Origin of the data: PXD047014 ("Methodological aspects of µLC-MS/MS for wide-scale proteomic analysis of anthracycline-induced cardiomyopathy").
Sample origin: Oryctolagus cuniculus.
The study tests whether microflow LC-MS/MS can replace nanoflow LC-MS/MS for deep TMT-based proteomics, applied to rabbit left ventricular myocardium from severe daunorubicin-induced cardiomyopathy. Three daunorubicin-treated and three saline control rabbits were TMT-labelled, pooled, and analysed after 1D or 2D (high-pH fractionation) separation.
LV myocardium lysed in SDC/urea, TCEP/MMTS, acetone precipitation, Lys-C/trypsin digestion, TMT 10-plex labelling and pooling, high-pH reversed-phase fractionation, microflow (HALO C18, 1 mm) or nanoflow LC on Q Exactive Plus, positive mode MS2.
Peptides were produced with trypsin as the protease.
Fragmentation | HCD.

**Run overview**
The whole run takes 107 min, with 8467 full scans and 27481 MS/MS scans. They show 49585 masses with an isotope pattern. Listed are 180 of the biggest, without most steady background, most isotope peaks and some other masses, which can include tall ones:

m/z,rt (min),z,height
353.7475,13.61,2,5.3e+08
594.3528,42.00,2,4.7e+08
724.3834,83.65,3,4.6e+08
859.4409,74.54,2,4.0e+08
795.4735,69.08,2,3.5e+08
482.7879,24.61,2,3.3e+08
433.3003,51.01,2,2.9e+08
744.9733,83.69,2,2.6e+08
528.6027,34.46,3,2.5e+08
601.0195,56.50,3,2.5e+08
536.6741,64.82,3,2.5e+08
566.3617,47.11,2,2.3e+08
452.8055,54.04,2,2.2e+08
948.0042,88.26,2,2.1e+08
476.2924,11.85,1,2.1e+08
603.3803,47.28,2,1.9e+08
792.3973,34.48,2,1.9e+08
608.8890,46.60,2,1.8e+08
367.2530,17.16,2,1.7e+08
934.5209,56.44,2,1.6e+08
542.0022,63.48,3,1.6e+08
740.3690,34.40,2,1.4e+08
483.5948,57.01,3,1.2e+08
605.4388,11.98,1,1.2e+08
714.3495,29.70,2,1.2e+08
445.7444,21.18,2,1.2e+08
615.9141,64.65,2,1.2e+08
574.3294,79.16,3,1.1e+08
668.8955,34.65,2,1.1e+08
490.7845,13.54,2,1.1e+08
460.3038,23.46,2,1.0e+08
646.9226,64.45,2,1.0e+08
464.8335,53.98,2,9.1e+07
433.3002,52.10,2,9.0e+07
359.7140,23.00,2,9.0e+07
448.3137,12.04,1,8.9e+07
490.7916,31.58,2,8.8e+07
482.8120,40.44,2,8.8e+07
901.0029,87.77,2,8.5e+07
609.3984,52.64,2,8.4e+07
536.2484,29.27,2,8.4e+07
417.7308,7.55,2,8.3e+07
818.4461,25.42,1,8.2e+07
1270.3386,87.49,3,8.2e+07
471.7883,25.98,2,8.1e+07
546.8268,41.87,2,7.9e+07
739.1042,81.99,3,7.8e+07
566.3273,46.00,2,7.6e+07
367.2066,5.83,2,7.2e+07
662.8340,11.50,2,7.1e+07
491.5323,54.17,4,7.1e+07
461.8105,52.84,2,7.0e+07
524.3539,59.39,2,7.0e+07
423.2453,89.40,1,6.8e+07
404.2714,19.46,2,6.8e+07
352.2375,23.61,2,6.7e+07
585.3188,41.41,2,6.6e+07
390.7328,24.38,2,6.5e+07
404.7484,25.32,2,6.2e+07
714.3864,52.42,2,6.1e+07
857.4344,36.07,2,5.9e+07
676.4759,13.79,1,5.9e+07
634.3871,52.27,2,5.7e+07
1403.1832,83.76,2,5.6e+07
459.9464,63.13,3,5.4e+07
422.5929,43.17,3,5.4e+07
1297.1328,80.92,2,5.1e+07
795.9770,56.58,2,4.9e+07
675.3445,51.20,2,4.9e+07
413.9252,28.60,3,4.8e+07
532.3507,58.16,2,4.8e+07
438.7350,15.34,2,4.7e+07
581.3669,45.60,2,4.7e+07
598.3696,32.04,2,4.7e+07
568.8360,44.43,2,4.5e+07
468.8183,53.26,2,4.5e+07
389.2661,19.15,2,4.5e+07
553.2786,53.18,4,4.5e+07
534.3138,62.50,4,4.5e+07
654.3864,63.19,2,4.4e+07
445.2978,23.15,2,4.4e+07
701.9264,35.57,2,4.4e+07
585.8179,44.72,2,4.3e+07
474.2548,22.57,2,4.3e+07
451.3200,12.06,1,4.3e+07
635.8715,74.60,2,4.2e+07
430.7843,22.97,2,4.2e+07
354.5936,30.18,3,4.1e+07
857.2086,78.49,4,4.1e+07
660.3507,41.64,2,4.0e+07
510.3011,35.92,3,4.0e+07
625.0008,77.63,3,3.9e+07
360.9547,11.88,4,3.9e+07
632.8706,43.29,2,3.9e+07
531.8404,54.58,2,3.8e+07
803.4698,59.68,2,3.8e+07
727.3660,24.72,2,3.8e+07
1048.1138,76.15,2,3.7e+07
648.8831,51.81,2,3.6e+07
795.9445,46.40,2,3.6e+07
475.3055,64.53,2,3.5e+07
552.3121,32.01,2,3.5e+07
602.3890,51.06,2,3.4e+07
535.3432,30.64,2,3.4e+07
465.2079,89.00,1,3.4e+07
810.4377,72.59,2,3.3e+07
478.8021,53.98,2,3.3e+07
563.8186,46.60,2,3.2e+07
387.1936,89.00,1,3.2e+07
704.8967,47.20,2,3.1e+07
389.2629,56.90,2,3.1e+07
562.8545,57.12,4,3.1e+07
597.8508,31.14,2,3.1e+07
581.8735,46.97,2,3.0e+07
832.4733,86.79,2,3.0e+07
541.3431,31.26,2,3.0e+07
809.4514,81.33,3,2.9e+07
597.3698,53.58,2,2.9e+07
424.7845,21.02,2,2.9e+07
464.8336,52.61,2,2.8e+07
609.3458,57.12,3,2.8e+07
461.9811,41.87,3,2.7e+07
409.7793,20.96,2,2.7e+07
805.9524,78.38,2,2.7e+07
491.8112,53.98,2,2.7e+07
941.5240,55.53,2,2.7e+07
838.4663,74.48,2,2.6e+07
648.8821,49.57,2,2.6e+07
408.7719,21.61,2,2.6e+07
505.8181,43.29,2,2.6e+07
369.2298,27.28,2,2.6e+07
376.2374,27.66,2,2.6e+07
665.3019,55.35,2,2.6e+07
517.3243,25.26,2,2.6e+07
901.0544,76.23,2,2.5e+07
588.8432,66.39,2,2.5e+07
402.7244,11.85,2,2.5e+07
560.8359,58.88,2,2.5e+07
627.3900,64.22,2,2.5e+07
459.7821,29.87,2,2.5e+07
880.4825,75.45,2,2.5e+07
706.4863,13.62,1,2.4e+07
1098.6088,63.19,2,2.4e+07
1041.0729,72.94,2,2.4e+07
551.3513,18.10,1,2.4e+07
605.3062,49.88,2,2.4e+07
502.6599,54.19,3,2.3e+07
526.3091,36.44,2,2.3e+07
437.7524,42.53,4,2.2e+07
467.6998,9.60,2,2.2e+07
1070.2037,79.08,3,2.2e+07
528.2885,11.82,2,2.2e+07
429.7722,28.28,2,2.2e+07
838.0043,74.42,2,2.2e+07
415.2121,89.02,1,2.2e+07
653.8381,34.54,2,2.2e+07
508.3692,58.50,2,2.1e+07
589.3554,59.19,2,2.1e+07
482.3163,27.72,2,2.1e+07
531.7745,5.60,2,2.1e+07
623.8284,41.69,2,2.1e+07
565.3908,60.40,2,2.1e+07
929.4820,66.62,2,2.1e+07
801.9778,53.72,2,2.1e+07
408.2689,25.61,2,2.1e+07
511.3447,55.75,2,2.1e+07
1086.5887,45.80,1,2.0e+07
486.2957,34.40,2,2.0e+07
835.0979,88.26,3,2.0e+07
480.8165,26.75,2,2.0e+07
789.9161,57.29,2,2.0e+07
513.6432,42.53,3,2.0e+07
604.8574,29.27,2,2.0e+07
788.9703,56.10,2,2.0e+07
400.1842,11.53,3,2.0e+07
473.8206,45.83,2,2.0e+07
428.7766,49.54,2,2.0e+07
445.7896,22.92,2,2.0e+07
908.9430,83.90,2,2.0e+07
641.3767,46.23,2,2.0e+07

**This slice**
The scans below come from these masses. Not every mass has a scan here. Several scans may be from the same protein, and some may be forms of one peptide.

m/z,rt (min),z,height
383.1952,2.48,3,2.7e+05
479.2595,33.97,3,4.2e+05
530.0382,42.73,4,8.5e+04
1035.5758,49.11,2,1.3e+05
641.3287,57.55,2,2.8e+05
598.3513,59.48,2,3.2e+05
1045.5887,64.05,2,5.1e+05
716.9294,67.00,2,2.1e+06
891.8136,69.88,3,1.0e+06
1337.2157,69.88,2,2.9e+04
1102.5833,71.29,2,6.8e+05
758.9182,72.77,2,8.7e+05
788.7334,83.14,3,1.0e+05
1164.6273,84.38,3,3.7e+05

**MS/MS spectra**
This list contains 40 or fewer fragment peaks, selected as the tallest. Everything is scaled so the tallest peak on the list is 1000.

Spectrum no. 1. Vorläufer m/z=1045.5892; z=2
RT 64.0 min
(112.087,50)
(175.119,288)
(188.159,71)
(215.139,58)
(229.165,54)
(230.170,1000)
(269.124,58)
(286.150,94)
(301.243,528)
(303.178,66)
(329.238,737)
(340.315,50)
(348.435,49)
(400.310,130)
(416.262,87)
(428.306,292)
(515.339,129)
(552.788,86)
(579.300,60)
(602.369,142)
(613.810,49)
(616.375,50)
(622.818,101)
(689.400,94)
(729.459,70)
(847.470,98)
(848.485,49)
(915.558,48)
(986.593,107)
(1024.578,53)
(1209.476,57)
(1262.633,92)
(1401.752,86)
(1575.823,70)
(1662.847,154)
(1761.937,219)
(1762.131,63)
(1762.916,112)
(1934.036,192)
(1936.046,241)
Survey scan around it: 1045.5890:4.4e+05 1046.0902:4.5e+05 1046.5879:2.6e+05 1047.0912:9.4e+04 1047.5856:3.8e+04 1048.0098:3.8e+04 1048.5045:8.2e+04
Annotation: y1 +R (175.119) | y2 +Q (303.178) | y3 +I (416.262) | y5 +VT (616.375) | y6 +L (729.459) | y8 +SV (915.558) | y9 +A (986.593) | y13 (1401.752) | y15 +SS (1575.823) | y16 +S (1662.847) | y17 +V (1761.937) | b1 +(tmt)-V (329.238) | b2 +V (428.306) | b3 +S (515.339) | b4 +S (602.369) | b5 +S (689.400) | b7 +GT (847.470) | b11 (1262.633) | y2-NH3 (286.150) | a1 (301.243) | a2 (400.310) | TI internal (215.139) | Imm-R-NH3 (112.087) | intact tag (230.170)
Putative peptide: (tmt)-VVSSSGTQEASVLVTIQR (prob. 0.99)

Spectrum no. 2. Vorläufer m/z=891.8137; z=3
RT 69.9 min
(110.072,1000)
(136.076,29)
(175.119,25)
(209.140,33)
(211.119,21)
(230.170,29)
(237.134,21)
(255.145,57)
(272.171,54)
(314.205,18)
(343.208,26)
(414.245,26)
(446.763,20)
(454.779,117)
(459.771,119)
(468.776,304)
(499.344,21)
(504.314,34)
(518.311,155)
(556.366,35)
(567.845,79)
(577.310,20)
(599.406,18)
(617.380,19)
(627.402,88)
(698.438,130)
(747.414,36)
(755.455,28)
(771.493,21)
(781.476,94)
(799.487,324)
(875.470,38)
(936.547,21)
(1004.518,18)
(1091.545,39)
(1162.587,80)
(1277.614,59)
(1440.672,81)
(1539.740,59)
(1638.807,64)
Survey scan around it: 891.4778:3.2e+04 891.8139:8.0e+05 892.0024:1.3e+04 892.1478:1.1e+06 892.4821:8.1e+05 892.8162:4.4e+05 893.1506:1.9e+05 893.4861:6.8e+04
Annotation: y1 +R (175.119) | y2 +P (272.171) | y3 +A (343.208) | y4 +A (414.245) | y5 +Y (577.310) | y7 +GL (747.414) | y8 +Q (875.470) | y9 +E (1004.518) | y10 +S (1091.545) | y11 +A (1162.587) | y12 +D (1277.614) | y13 +Y (1440.672) | y14 +V (1539.740) | y15 +V (1638.807) | b3 +(tmt)-LGV (499.344) | b4 +G (556.366) | b5 +A (627.402) | b6 +A (698.438) | b7 +T (799.487) | b8 +H (936.547) | b8 2+ (468.776) | b9 2+ +V (518.311) | b10 2+ +V (567.845) | b11 2+ +V (617.380) | y2-NH3 (255.145) | b7-H2O (781.476) | b8-H2O 2+ (459.771) | a5 (599.406) | a7 (771.493) | HV-CO internal (209.140) | HV internal (237.134) | Imm-H (110.072) | Imm-Y (136.076) | intact tag (230.170)
Putative peptide: (tmt)-LGVGAATHVVVYDASEQGLYAAPR (prob. 0.99)

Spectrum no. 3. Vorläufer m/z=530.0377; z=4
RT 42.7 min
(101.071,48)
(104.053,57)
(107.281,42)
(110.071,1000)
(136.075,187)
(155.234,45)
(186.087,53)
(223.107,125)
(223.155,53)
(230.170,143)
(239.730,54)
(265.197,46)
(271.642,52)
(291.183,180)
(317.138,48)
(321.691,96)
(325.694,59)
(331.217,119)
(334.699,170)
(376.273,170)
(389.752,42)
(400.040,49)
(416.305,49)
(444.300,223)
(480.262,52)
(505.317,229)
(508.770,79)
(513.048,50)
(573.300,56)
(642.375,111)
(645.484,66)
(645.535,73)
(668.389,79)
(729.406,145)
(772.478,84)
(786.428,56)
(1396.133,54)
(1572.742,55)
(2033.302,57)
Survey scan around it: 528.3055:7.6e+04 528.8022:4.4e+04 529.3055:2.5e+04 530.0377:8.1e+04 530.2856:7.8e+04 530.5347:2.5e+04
Annotation: y1 +K(tmt) (376.273) | y2 +E (505.317) | y3 +H (642.375) | y3 2+ (321.691) | y4 +S (729.406) | b1 +(tmt)-T (331.217) | b2 +I (444.300) | b3 2+ +H (291.183) | b4 +S (668.389) | b4 2+ (334.699) | b6 2+ +YQ (480.262) | b7 2+ +G (508.770) | b4-H2O 2+ (325.694) | a2 (416.305) | QG internal (186.087) | Imm-Q (101.071) | Imm-M (104.053) | Imm-H (110.071) | Imm-Y (136.075) | intact tag (230.170)
Putative peptide: (tmt)-TIHSYQGQIMSHEK(tmt) (prob. 0.99)

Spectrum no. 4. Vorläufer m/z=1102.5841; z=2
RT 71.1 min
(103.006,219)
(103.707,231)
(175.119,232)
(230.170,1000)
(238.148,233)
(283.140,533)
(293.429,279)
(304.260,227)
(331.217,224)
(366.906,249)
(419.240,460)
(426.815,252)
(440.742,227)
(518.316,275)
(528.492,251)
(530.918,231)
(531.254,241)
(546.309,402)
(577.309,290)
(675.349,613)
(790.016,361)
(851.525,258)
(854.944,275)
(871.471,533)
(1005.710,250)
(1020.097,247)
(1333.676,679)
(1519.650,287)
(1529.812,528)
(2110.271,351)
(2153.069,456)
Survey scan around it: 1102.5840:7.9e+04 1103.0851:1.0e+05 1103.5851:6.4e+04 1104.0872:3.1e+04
Annotation: y1 +R (175.119) | y3 +PF (419.240) | y12 (1333.676) | y14 +PV (1529.812) | b1 +(tmt)-T (331.217) | b3 +SQ (546.309) | b4 +E (675.349) | b6 +PV (871.471) | a3 (518.316) | PGQ internal (283.140) | intact tag (230.170)
Putative peptide: (tmt)-TSQEPVPGQPSSFTIPFR (prob. 0.90)

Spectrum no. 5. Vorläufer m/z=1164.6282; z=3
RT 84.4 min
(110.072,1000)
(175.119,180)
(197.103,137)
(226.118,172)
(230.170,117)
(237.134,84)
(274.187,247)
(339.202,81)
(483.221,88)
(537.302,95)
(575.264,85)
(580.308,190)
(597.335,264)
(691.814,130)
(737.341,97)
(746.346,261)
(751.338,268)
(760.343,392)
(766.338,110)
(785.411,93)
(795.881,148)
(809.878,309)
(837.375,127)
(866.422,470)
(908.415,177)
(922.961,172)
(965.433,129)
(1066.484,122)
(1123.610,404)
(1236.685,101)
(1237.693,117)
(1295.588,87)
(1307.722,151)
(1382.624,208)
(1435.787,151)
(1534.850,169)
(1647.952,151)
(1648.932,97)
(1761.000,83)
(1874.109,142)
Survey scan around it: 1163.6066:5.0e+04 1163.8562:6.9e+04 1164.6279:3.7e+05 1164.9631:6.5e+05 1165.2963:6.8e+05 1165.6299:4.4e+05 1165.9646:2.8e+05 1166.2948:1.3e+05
Annotation: y1 +R (175.119) | y2 +V (274.187) | y5 +PPE (597.335) | y7 +ST (785.411) | y10 +PQI (1123.610) | y11 +L (1236.685) | y12 +A (1307.722) | y13 +Q (1435.787) | y14 +V (1534.850) | y15 +L (1647.952) | y16 +L (1761.000) | y17 +L (1874.109) | b5 (766.338) | b6 +A (837.375) | b7 +A (908.415) | b8 +G (965.433) | b9 +T (1066.484) | b11 +TQ (1295.588) | b12 +S (1382.624) | b13 2+ +H (760.343) | b14 2+ +V (809.878) | b15 2+ +L (866.422) | b16 2+ +L (922.961) | y5-NH3 (580.308) | b13-H2O 2+ (751.338) | PQ internal (226.118) | HV internal (237.134) | LPQ internal (339.202) | Imm-H (110.072) | intact tag (230.170) | y11 iso1 (1237.693)
Putative peptide: (tmt)-C(mmts)TATNAAGTTQSHVLLLVQALPQISTPPEVR (prob. 0.99)

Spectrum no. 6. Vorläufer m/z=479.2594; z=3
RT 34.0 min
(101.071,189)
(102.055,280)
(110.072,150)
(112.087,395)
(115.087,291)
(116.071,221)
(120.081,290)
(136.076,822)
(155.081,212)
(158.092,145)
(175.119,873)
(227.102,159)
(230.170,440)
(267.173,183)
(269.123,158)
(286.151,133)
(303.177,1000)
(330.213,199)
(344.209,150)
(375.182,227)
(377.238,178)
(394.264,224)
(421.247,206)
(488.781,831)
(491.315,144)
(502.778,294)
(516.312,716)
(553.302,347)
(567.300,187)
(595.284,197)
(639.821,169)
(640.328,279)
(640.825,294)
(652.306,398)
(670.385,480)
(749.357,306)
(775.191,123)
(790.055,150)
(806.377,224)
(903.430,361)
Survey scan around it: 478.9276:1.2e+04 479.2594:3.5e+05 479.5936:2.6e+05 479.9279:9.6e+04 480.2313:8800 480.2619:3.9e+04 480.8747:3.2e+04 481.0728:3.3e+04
Annotation: y1 +R (175.119) | y2 +Q (303.177) | y4 +YE (595.284) | y5 +G (652.306) | y6 +P (749.357) | y6 2+ (375.182) | y7 +G (806.377) | y8 +P (903.430) | b1 +(tmt)-F (377.238) | b2 2+ +R (267.173) | b4 2+ +PG (344.209) | b6 2+ +PG (421.247) | b7 2+ +Y (502.778) | b8 2+ +E (567.300) | y1-NH3 (158.092) | y2-NH3 (286.151) | b2-NH3 (516.312) | b4-NH3 (670.385) | PG internal (155.081) | Imm-Q (101.071) | Imm-E (102.055) | Imm-R-NH3 (112.087) | Imm-F (120.081) | Imm-Y (136.076) | intact tag (230.170)
Putative peptide: (tmt)-FRPGPGYEQR (prob. 0.99)

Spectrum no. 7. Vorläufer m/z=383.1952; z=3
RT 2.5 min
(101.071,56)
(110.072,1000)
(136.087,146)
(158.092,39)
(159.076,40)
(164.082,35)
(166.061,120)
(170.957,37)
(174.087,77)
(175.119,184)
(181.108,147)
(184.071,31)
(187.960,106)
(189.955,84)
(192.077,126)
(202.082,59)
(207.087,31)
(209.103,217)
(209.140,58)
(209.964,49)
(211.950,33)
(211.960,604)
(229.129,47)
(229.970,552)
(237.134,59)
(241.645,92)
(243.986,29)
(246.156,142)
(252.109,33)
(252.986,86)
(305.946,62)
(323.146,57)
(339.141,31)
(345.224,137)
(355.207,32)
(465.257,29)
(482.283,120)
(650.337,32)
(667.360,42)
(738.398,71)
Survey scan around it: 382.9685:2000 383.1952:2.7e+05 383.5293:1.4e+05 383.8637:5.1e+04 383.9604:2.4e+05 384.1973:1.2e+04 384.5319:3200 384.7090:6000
Annotation: y1 +R (175.119) | y2 +A (246.156) | y3 +V (345.224) | y4 +H (482.283) | y4 2+ (241.645) | y6 +GQ (667.360) | y7 +A (738.398) | b2 +AH (209.103) | b3 +N (323.146) | y1-NH3 (158.092) | y2-NH3 (229.129) | y4-NH3 (465.257) | y6-NH3 (650.337) | a2 (181.108) | SA internal (159.076) | NS-CO internal (174.087) | NS-H2O internal (184.071) | NS internal (202.082) | HV-CO internal (209.140) | HV internal (237.134) | HN internal (252.109) | HNS internal (339.141) | Imm-Q (101.071) | Imm-H (110.072)
Putative peptide: AHNSAGQHVAR (prob. 0.99)

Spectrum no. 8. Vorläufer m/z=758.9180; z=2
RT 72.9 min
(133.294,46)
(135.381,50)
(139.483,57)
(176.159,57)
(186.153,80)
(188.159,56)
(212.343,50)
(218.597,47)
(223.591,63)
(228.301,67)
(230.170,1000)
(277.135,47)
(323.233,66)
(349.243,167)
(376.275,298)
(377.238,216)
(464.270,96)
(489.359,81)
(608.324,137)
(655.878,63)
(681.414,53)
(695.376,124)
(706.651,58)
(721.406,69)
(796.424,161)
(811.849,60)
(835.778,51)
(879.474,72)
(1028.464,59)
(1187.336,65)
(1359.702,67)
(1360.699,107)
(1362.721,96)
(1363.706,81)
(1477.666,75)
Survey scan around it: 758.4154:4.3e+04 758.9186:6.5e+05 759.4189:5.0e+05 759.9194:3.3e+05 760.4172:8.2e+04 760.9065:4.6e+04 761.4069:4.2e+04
Annotation: y1 +K(tmt) (376.275) | y2 +I (489.359) | y4 +GC(mmts) (695.376) | y5 +T (796.424) | b1 +(tmt)-F (377.238) | b2 +S (464.270) | b4 +SG (608.324) | b5 +I (721.406) | b7 +TG (879.474) | b8 +C(mmts) (1028.464) | a1 (349.243) | intact tag (230.170)
Putative peptide: (tmt)-FSSGITGC(mmts)IK(tmt) (prob. 0.99)

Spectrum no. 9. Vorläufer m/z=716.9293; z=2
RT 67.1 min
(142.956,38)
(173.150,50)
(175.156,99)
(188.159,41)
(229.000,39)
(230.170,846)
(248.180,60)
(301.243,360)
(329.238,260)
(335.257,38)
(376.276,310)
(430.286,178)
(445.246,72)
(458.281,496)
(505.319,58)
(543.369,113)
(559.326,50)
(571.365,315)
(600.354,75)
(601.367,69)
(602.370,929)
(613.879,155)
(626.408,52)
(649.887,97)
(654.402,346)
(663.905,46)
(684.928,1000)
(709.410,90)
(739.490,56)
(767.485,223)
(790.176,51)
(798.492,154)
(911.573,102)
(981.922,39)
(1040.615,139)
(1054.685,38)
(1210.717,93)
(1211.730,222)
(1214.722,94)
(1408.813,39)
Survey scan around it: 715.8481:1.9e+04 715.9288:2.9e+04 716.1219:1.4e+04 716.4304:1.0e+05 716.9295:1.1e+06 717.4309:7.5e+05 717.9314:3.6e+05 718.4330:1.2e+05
Annotation: y1 +K(tmt) (376.276) | y2 +E (505.319) | y3 +P (602.370) | b1 +(tmt)-V (329.238) | b2 +E (458.281) | b3 +L (571.365) | y5-CH4SO (798.492) | y6-CH4SO (911.573) | y7-CH4SO (1040.615) | b4-CH4SO (654.402) | b5-CH4SO (767.485) | a1 (301.243) | a2 (430.286) | a3 (543.369) | prec-CH4SO 2+ (684.928) | intact tag (230.170)
Putative peptide: (tmt)-VELM(ox)LPEK(tmt) (prob. 0.98)

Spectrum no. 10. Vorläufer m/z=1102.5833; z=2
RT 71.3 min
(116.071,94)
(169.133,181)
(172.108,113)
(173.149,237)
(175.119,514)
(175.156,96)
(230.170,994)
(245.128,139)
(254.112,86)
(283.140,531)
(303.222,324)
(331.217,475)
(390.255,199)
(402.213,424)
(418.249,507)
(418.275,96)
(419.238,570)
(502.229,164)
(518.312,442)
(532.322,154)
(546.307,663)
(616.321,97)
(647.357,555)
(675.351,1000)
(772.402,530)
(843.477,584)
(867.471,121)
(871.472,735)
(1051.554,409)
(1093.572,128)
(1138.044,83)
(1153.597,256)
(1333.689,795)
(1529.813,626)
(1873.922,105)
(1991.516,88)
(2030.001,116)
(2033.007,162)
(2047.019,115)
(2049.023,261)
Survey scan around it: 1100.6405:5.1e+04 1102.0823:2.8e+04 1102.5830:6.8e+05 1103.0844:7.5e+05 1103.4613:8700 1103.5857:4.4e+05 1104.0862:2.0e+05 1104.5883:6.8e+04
The same precursor as scan 4 and at about the same time. Recurring here: that scan's b1, b3, b4, b6, y1, y3, y12 and y14.
Annotation: y1 +R (175.119) | y3 +PF (419.238) | y4 +I (532.322) | y7 +SFT (867.471) | y9 +PS (1051.554) | y12 +PGQ (1333.689) | y14 +PV (1529.813) | b1 +(tmt)-T (331.217) | b2 +S (418.249) | b3 +Q (546.307) | b4 +E (675.351) | b5 +P (772.402) | b6 +V (871.472) | b9 +PGQ (1153.597) | y3-NH3 (402.213) | a1 (303.222) | a2 (390.255) | a3 (518.312) | a4 (647.357) | a6 (843.477) | prec-H2O 2+ (1093.572) | PF internal (245.128) | PGQ internal (283.140) | intact tag (230.170)
Putative peptide: (tmt)-TSQEPVPGQPSSFTIPFR (prob. 0.99)

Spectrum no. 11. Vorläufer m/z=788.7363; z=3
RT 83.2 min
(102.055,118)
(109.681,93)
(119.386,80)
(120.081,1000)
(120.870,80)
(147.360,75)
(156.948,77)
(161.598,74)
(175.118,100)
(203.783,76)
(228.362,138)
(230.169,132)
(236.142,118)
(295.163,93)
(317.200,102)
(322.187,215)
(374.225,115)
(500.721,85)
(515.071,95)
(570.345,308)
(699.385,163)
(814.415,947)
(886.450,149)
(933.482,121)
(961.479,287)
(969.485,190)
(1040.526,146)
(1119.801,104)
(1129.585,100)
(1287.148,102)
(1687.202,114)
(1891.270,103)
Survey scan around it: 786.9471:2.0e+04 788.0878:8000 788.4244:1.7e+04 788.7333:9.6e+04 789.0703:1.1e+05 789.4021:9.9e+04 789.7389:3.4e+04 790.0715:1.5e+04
Annotation: y1 +R (175.118) | y2 +F (322.187) | y2 2+ (161.598) | y8 (886.450) | b1 +(tmt)-S (317.200) | b2 +G (374.225) | b4 +PV (570.345) | b5 +E (699.385) | b6 +D (814.415) | b7 +F (961.479) | y9-CH4SO (969.485) | y10-CH4SO (1040.526) | b9-H2O (1129.585) | a7 (933.482) | Imm-E (102.055) | Imm-F (120.081) | intact tag (230.169)
Putative peptide: (tmt)-SGPVEDFVSLAM(ox)AGGHLEFR (prob. 0.90)

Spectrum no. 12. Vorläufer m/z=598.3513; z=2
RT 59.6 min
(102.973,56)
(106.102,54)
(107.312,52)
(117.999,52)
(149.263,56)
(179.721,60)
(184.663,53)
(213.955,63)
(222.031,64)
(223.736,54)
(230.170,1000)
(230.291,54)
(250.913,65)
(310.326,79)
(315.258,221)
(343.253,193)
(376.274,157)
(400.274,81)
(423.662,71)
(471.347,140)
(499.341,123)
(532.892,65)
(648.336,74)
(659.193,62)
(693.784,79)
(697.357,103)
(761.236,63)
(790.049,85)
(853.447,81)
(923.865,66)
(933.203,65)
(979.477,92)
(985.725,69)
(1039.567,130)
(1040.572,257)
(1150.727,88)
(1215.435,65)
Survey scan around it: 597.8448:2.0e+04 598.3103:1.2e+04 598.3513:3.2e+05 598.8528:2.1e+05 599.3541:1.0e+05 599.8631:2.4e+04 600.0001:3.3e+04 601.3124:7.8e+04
Annotation: y1 +K(tmt) (376.274) | y4 +C(mmts)TA (697.357) | y6 +GV (853.447) | b1 +(tmt)-I (343.253) | b2 +G (400.274) | b3 +V (499.341) | b4 +C(mmts) (648.336) | a1 (315.258) | a3 (471.347) | intact tag (230.170)
Putative peptide: (tmt)-IGVC(mmts)TAK(tmt) (prob. 0.95)

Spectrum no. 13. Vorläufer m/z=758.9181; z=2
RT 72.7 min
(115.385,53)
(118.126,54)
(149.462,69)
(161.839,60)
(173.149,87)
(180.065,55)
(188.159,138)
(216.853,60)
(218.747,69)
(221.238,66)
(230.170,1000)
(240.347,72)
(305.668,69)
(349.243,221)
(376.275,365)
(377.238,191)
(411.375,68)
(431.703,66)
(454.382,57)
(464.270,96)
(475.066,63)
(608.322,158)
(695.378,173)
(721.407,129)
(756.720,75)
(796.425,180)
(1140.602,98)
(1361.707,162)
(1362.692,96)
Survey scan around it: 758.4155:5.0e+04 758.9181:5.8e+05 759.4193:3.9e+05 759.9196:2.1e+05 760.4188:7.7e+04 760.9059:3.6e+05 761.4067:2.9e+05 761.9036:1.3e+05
Same precursor as scan 8 and at about the same time. The peaks in common include scan 8's b1, b2, b4, b5, y1, y4 and y5.
Annotation: y1 +K(tmt) (376.275) | y4 +GC(mmts)I (695.378) | y5 +T (796.425) | y9 (1140.602) | b1 +(tmt)-F (377.238) | b2 +S (464.270) | b4 +SG (608.322) | b5 +I (721.407) | a1 (349.243) | intact tag (230.170)
Putative peptide: (tmt)-FSSGITGC(mmts)IK(tmt) (prob. 0.99)

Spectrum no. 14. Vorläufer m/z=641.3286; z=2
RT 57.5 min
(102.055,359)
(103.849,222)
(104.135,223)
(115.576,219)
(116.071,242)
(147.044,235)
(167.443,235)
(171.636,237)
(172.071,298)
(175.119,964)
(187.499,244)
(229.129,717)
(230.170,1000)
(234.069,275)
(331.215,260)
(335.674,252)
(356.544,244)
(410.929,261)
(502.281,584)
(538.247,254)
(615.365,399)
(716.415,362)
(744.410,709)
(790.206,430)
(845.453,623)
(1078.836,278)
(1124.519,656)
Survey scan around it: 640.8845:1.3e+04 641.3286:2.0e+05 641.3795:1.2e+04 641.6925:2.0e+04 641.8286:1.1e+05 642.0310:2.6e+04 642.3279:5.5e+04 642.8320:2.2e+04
Annotation: y1 +R (175.119) | y4 +TC(mmts)L (538.247) | b1 +(tmt)-T (331.215) | b3 +GN (502.281) | b4 +L (615.365) | b5 +E (744.410) | b6 +T (845.453) | a5 (716.415) | Imm-E (102.055) | intact tag (230.170)
Putative peptide: (tmt)-TGNLETC(mmts)LR (prob. 0.99)

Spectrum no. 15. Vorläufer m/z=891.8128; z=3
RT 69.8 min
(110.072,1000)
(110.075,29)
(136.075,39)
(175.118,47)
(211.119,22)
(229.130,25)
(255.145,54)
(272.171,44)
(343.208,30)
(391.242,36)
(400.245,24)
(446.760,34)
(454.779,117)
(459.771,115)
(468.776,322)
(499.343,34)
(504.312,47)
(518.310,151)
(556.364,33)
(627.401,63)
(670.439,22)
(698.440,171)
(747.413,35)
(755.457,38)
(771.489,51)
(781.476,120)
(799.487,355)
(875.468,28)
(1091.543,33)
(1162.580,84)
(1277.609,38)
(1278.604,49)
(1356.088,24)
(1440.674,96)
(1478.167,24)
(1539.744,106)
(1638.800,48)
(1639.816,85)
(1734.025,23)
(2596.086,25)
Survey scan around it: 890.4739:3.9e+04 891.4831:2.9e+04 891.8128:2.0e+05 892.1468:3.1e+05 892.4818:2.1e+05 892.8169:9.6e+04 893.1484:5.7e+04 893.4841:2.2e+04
Same precursor as scan 2 and at about the same time. The peaks in common include that scan's y7, y8, y10, y11, y12, y13, y14 and y15.
Annotation: y1 +R (175.118) | y2 +P (272.171) | y3 +A (343.208) | y7 (747.413) | y8 +Q (875.468) | y10 +SE (1091.543) | y11 +A (1162.580) | y12 +D (1277.609) | y13 +Y (1440.674) | y14 +V (1539.744) | y15 +V (1638.800) | b3 +(tmt)-LGV (499.343) | b4 +G (556.364) | b5 +A (627.401) | b6 +A (698.440) | b7 +T (799.487) | b8 2+ +H (468.776) | b9 2+ +V (518.310) | y2-NH3 (255.145) | b7-H2O (781.476) | b8-H2O 2+ (459.771) | a6 (670.439) | a7 (771.489) | Imm-H (110.072) | Imm-Y (136.075) | y12 iso1 (1278.604) | y15 iso1 (1639.816)
Putative peptide: (tmt)-LGVGAATHVVVYDASEQGLYAAPR (prob. 0.99)

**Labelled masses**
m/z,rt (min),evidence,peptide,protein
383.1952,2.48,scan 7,AHNSAGQHVAR,HSPG2
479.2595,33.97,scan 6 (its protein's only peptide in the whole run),(tmt)-FRPGPGYEQR,PTGFRN (rests on one peptide)
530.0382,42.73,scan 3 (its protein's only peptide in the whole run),(tmt)-TIHSYQGQIMSHEK(tmt),MIA2 (rests on one peptide)
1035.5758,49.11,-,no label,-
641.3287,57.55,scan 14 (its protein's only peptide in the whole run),(tmt)-TGNLETC(mmts)LR,GIT2 (rests on one peptide)
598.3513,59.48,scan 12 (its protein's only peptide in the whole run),(tmt)-IGVC(mmts)TAK(tmt),CCN2 (rests on one peptide)
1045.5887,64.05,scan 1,(tmt)-VVSSSGTQEASVLVTIQR,HSPG2
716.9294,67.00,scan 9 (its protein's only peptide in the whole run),(tmt)-VELM(ox)LPEK(tmt),ADCY10 (rests on one peptide)
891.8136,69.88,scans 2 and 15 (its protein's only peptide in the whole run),(tmt)-LGVGAATHVVVYDASEQGLYAAPR,Sulfurtransferase (G1TED0) (rests on one peptide)
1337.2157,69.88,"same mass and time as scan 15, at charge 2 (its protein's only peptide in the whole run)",(tmt)-LGVGAATHVVVYDASEQGLYAAPR,Sulfurtransferase (G1TED0) (rests on one peptide)
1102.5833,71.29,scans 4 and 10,(tmt)-TSQEPVPGQPSSFTIPFR,HSPG2
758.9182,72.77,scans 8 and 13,(tmt)-FSSGITGC(mmts)IK(tmt),HSPG2
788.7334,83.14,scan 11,(tmt)-SGPVEDFVSLAM(ox)AGGHLEFR,HSPG2
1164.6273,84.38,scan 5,(tmt)-C(mmts)TATNAAGTTQSHVLLLVQALPQISTPPEVR,HSPG2

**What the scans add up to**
- Scans 1, 4, 5, 7, 8, 10, 11 and 13: 6 peptides of Basement membrane-specific heparan sulfate proteoglycan core protein (HSPG2, G1TN89). These scans cover residues 1036-1053, 1915-1925, 2391-2408, 3373-3403, 3792-3811 and 4164-4173 of its 4207 residues.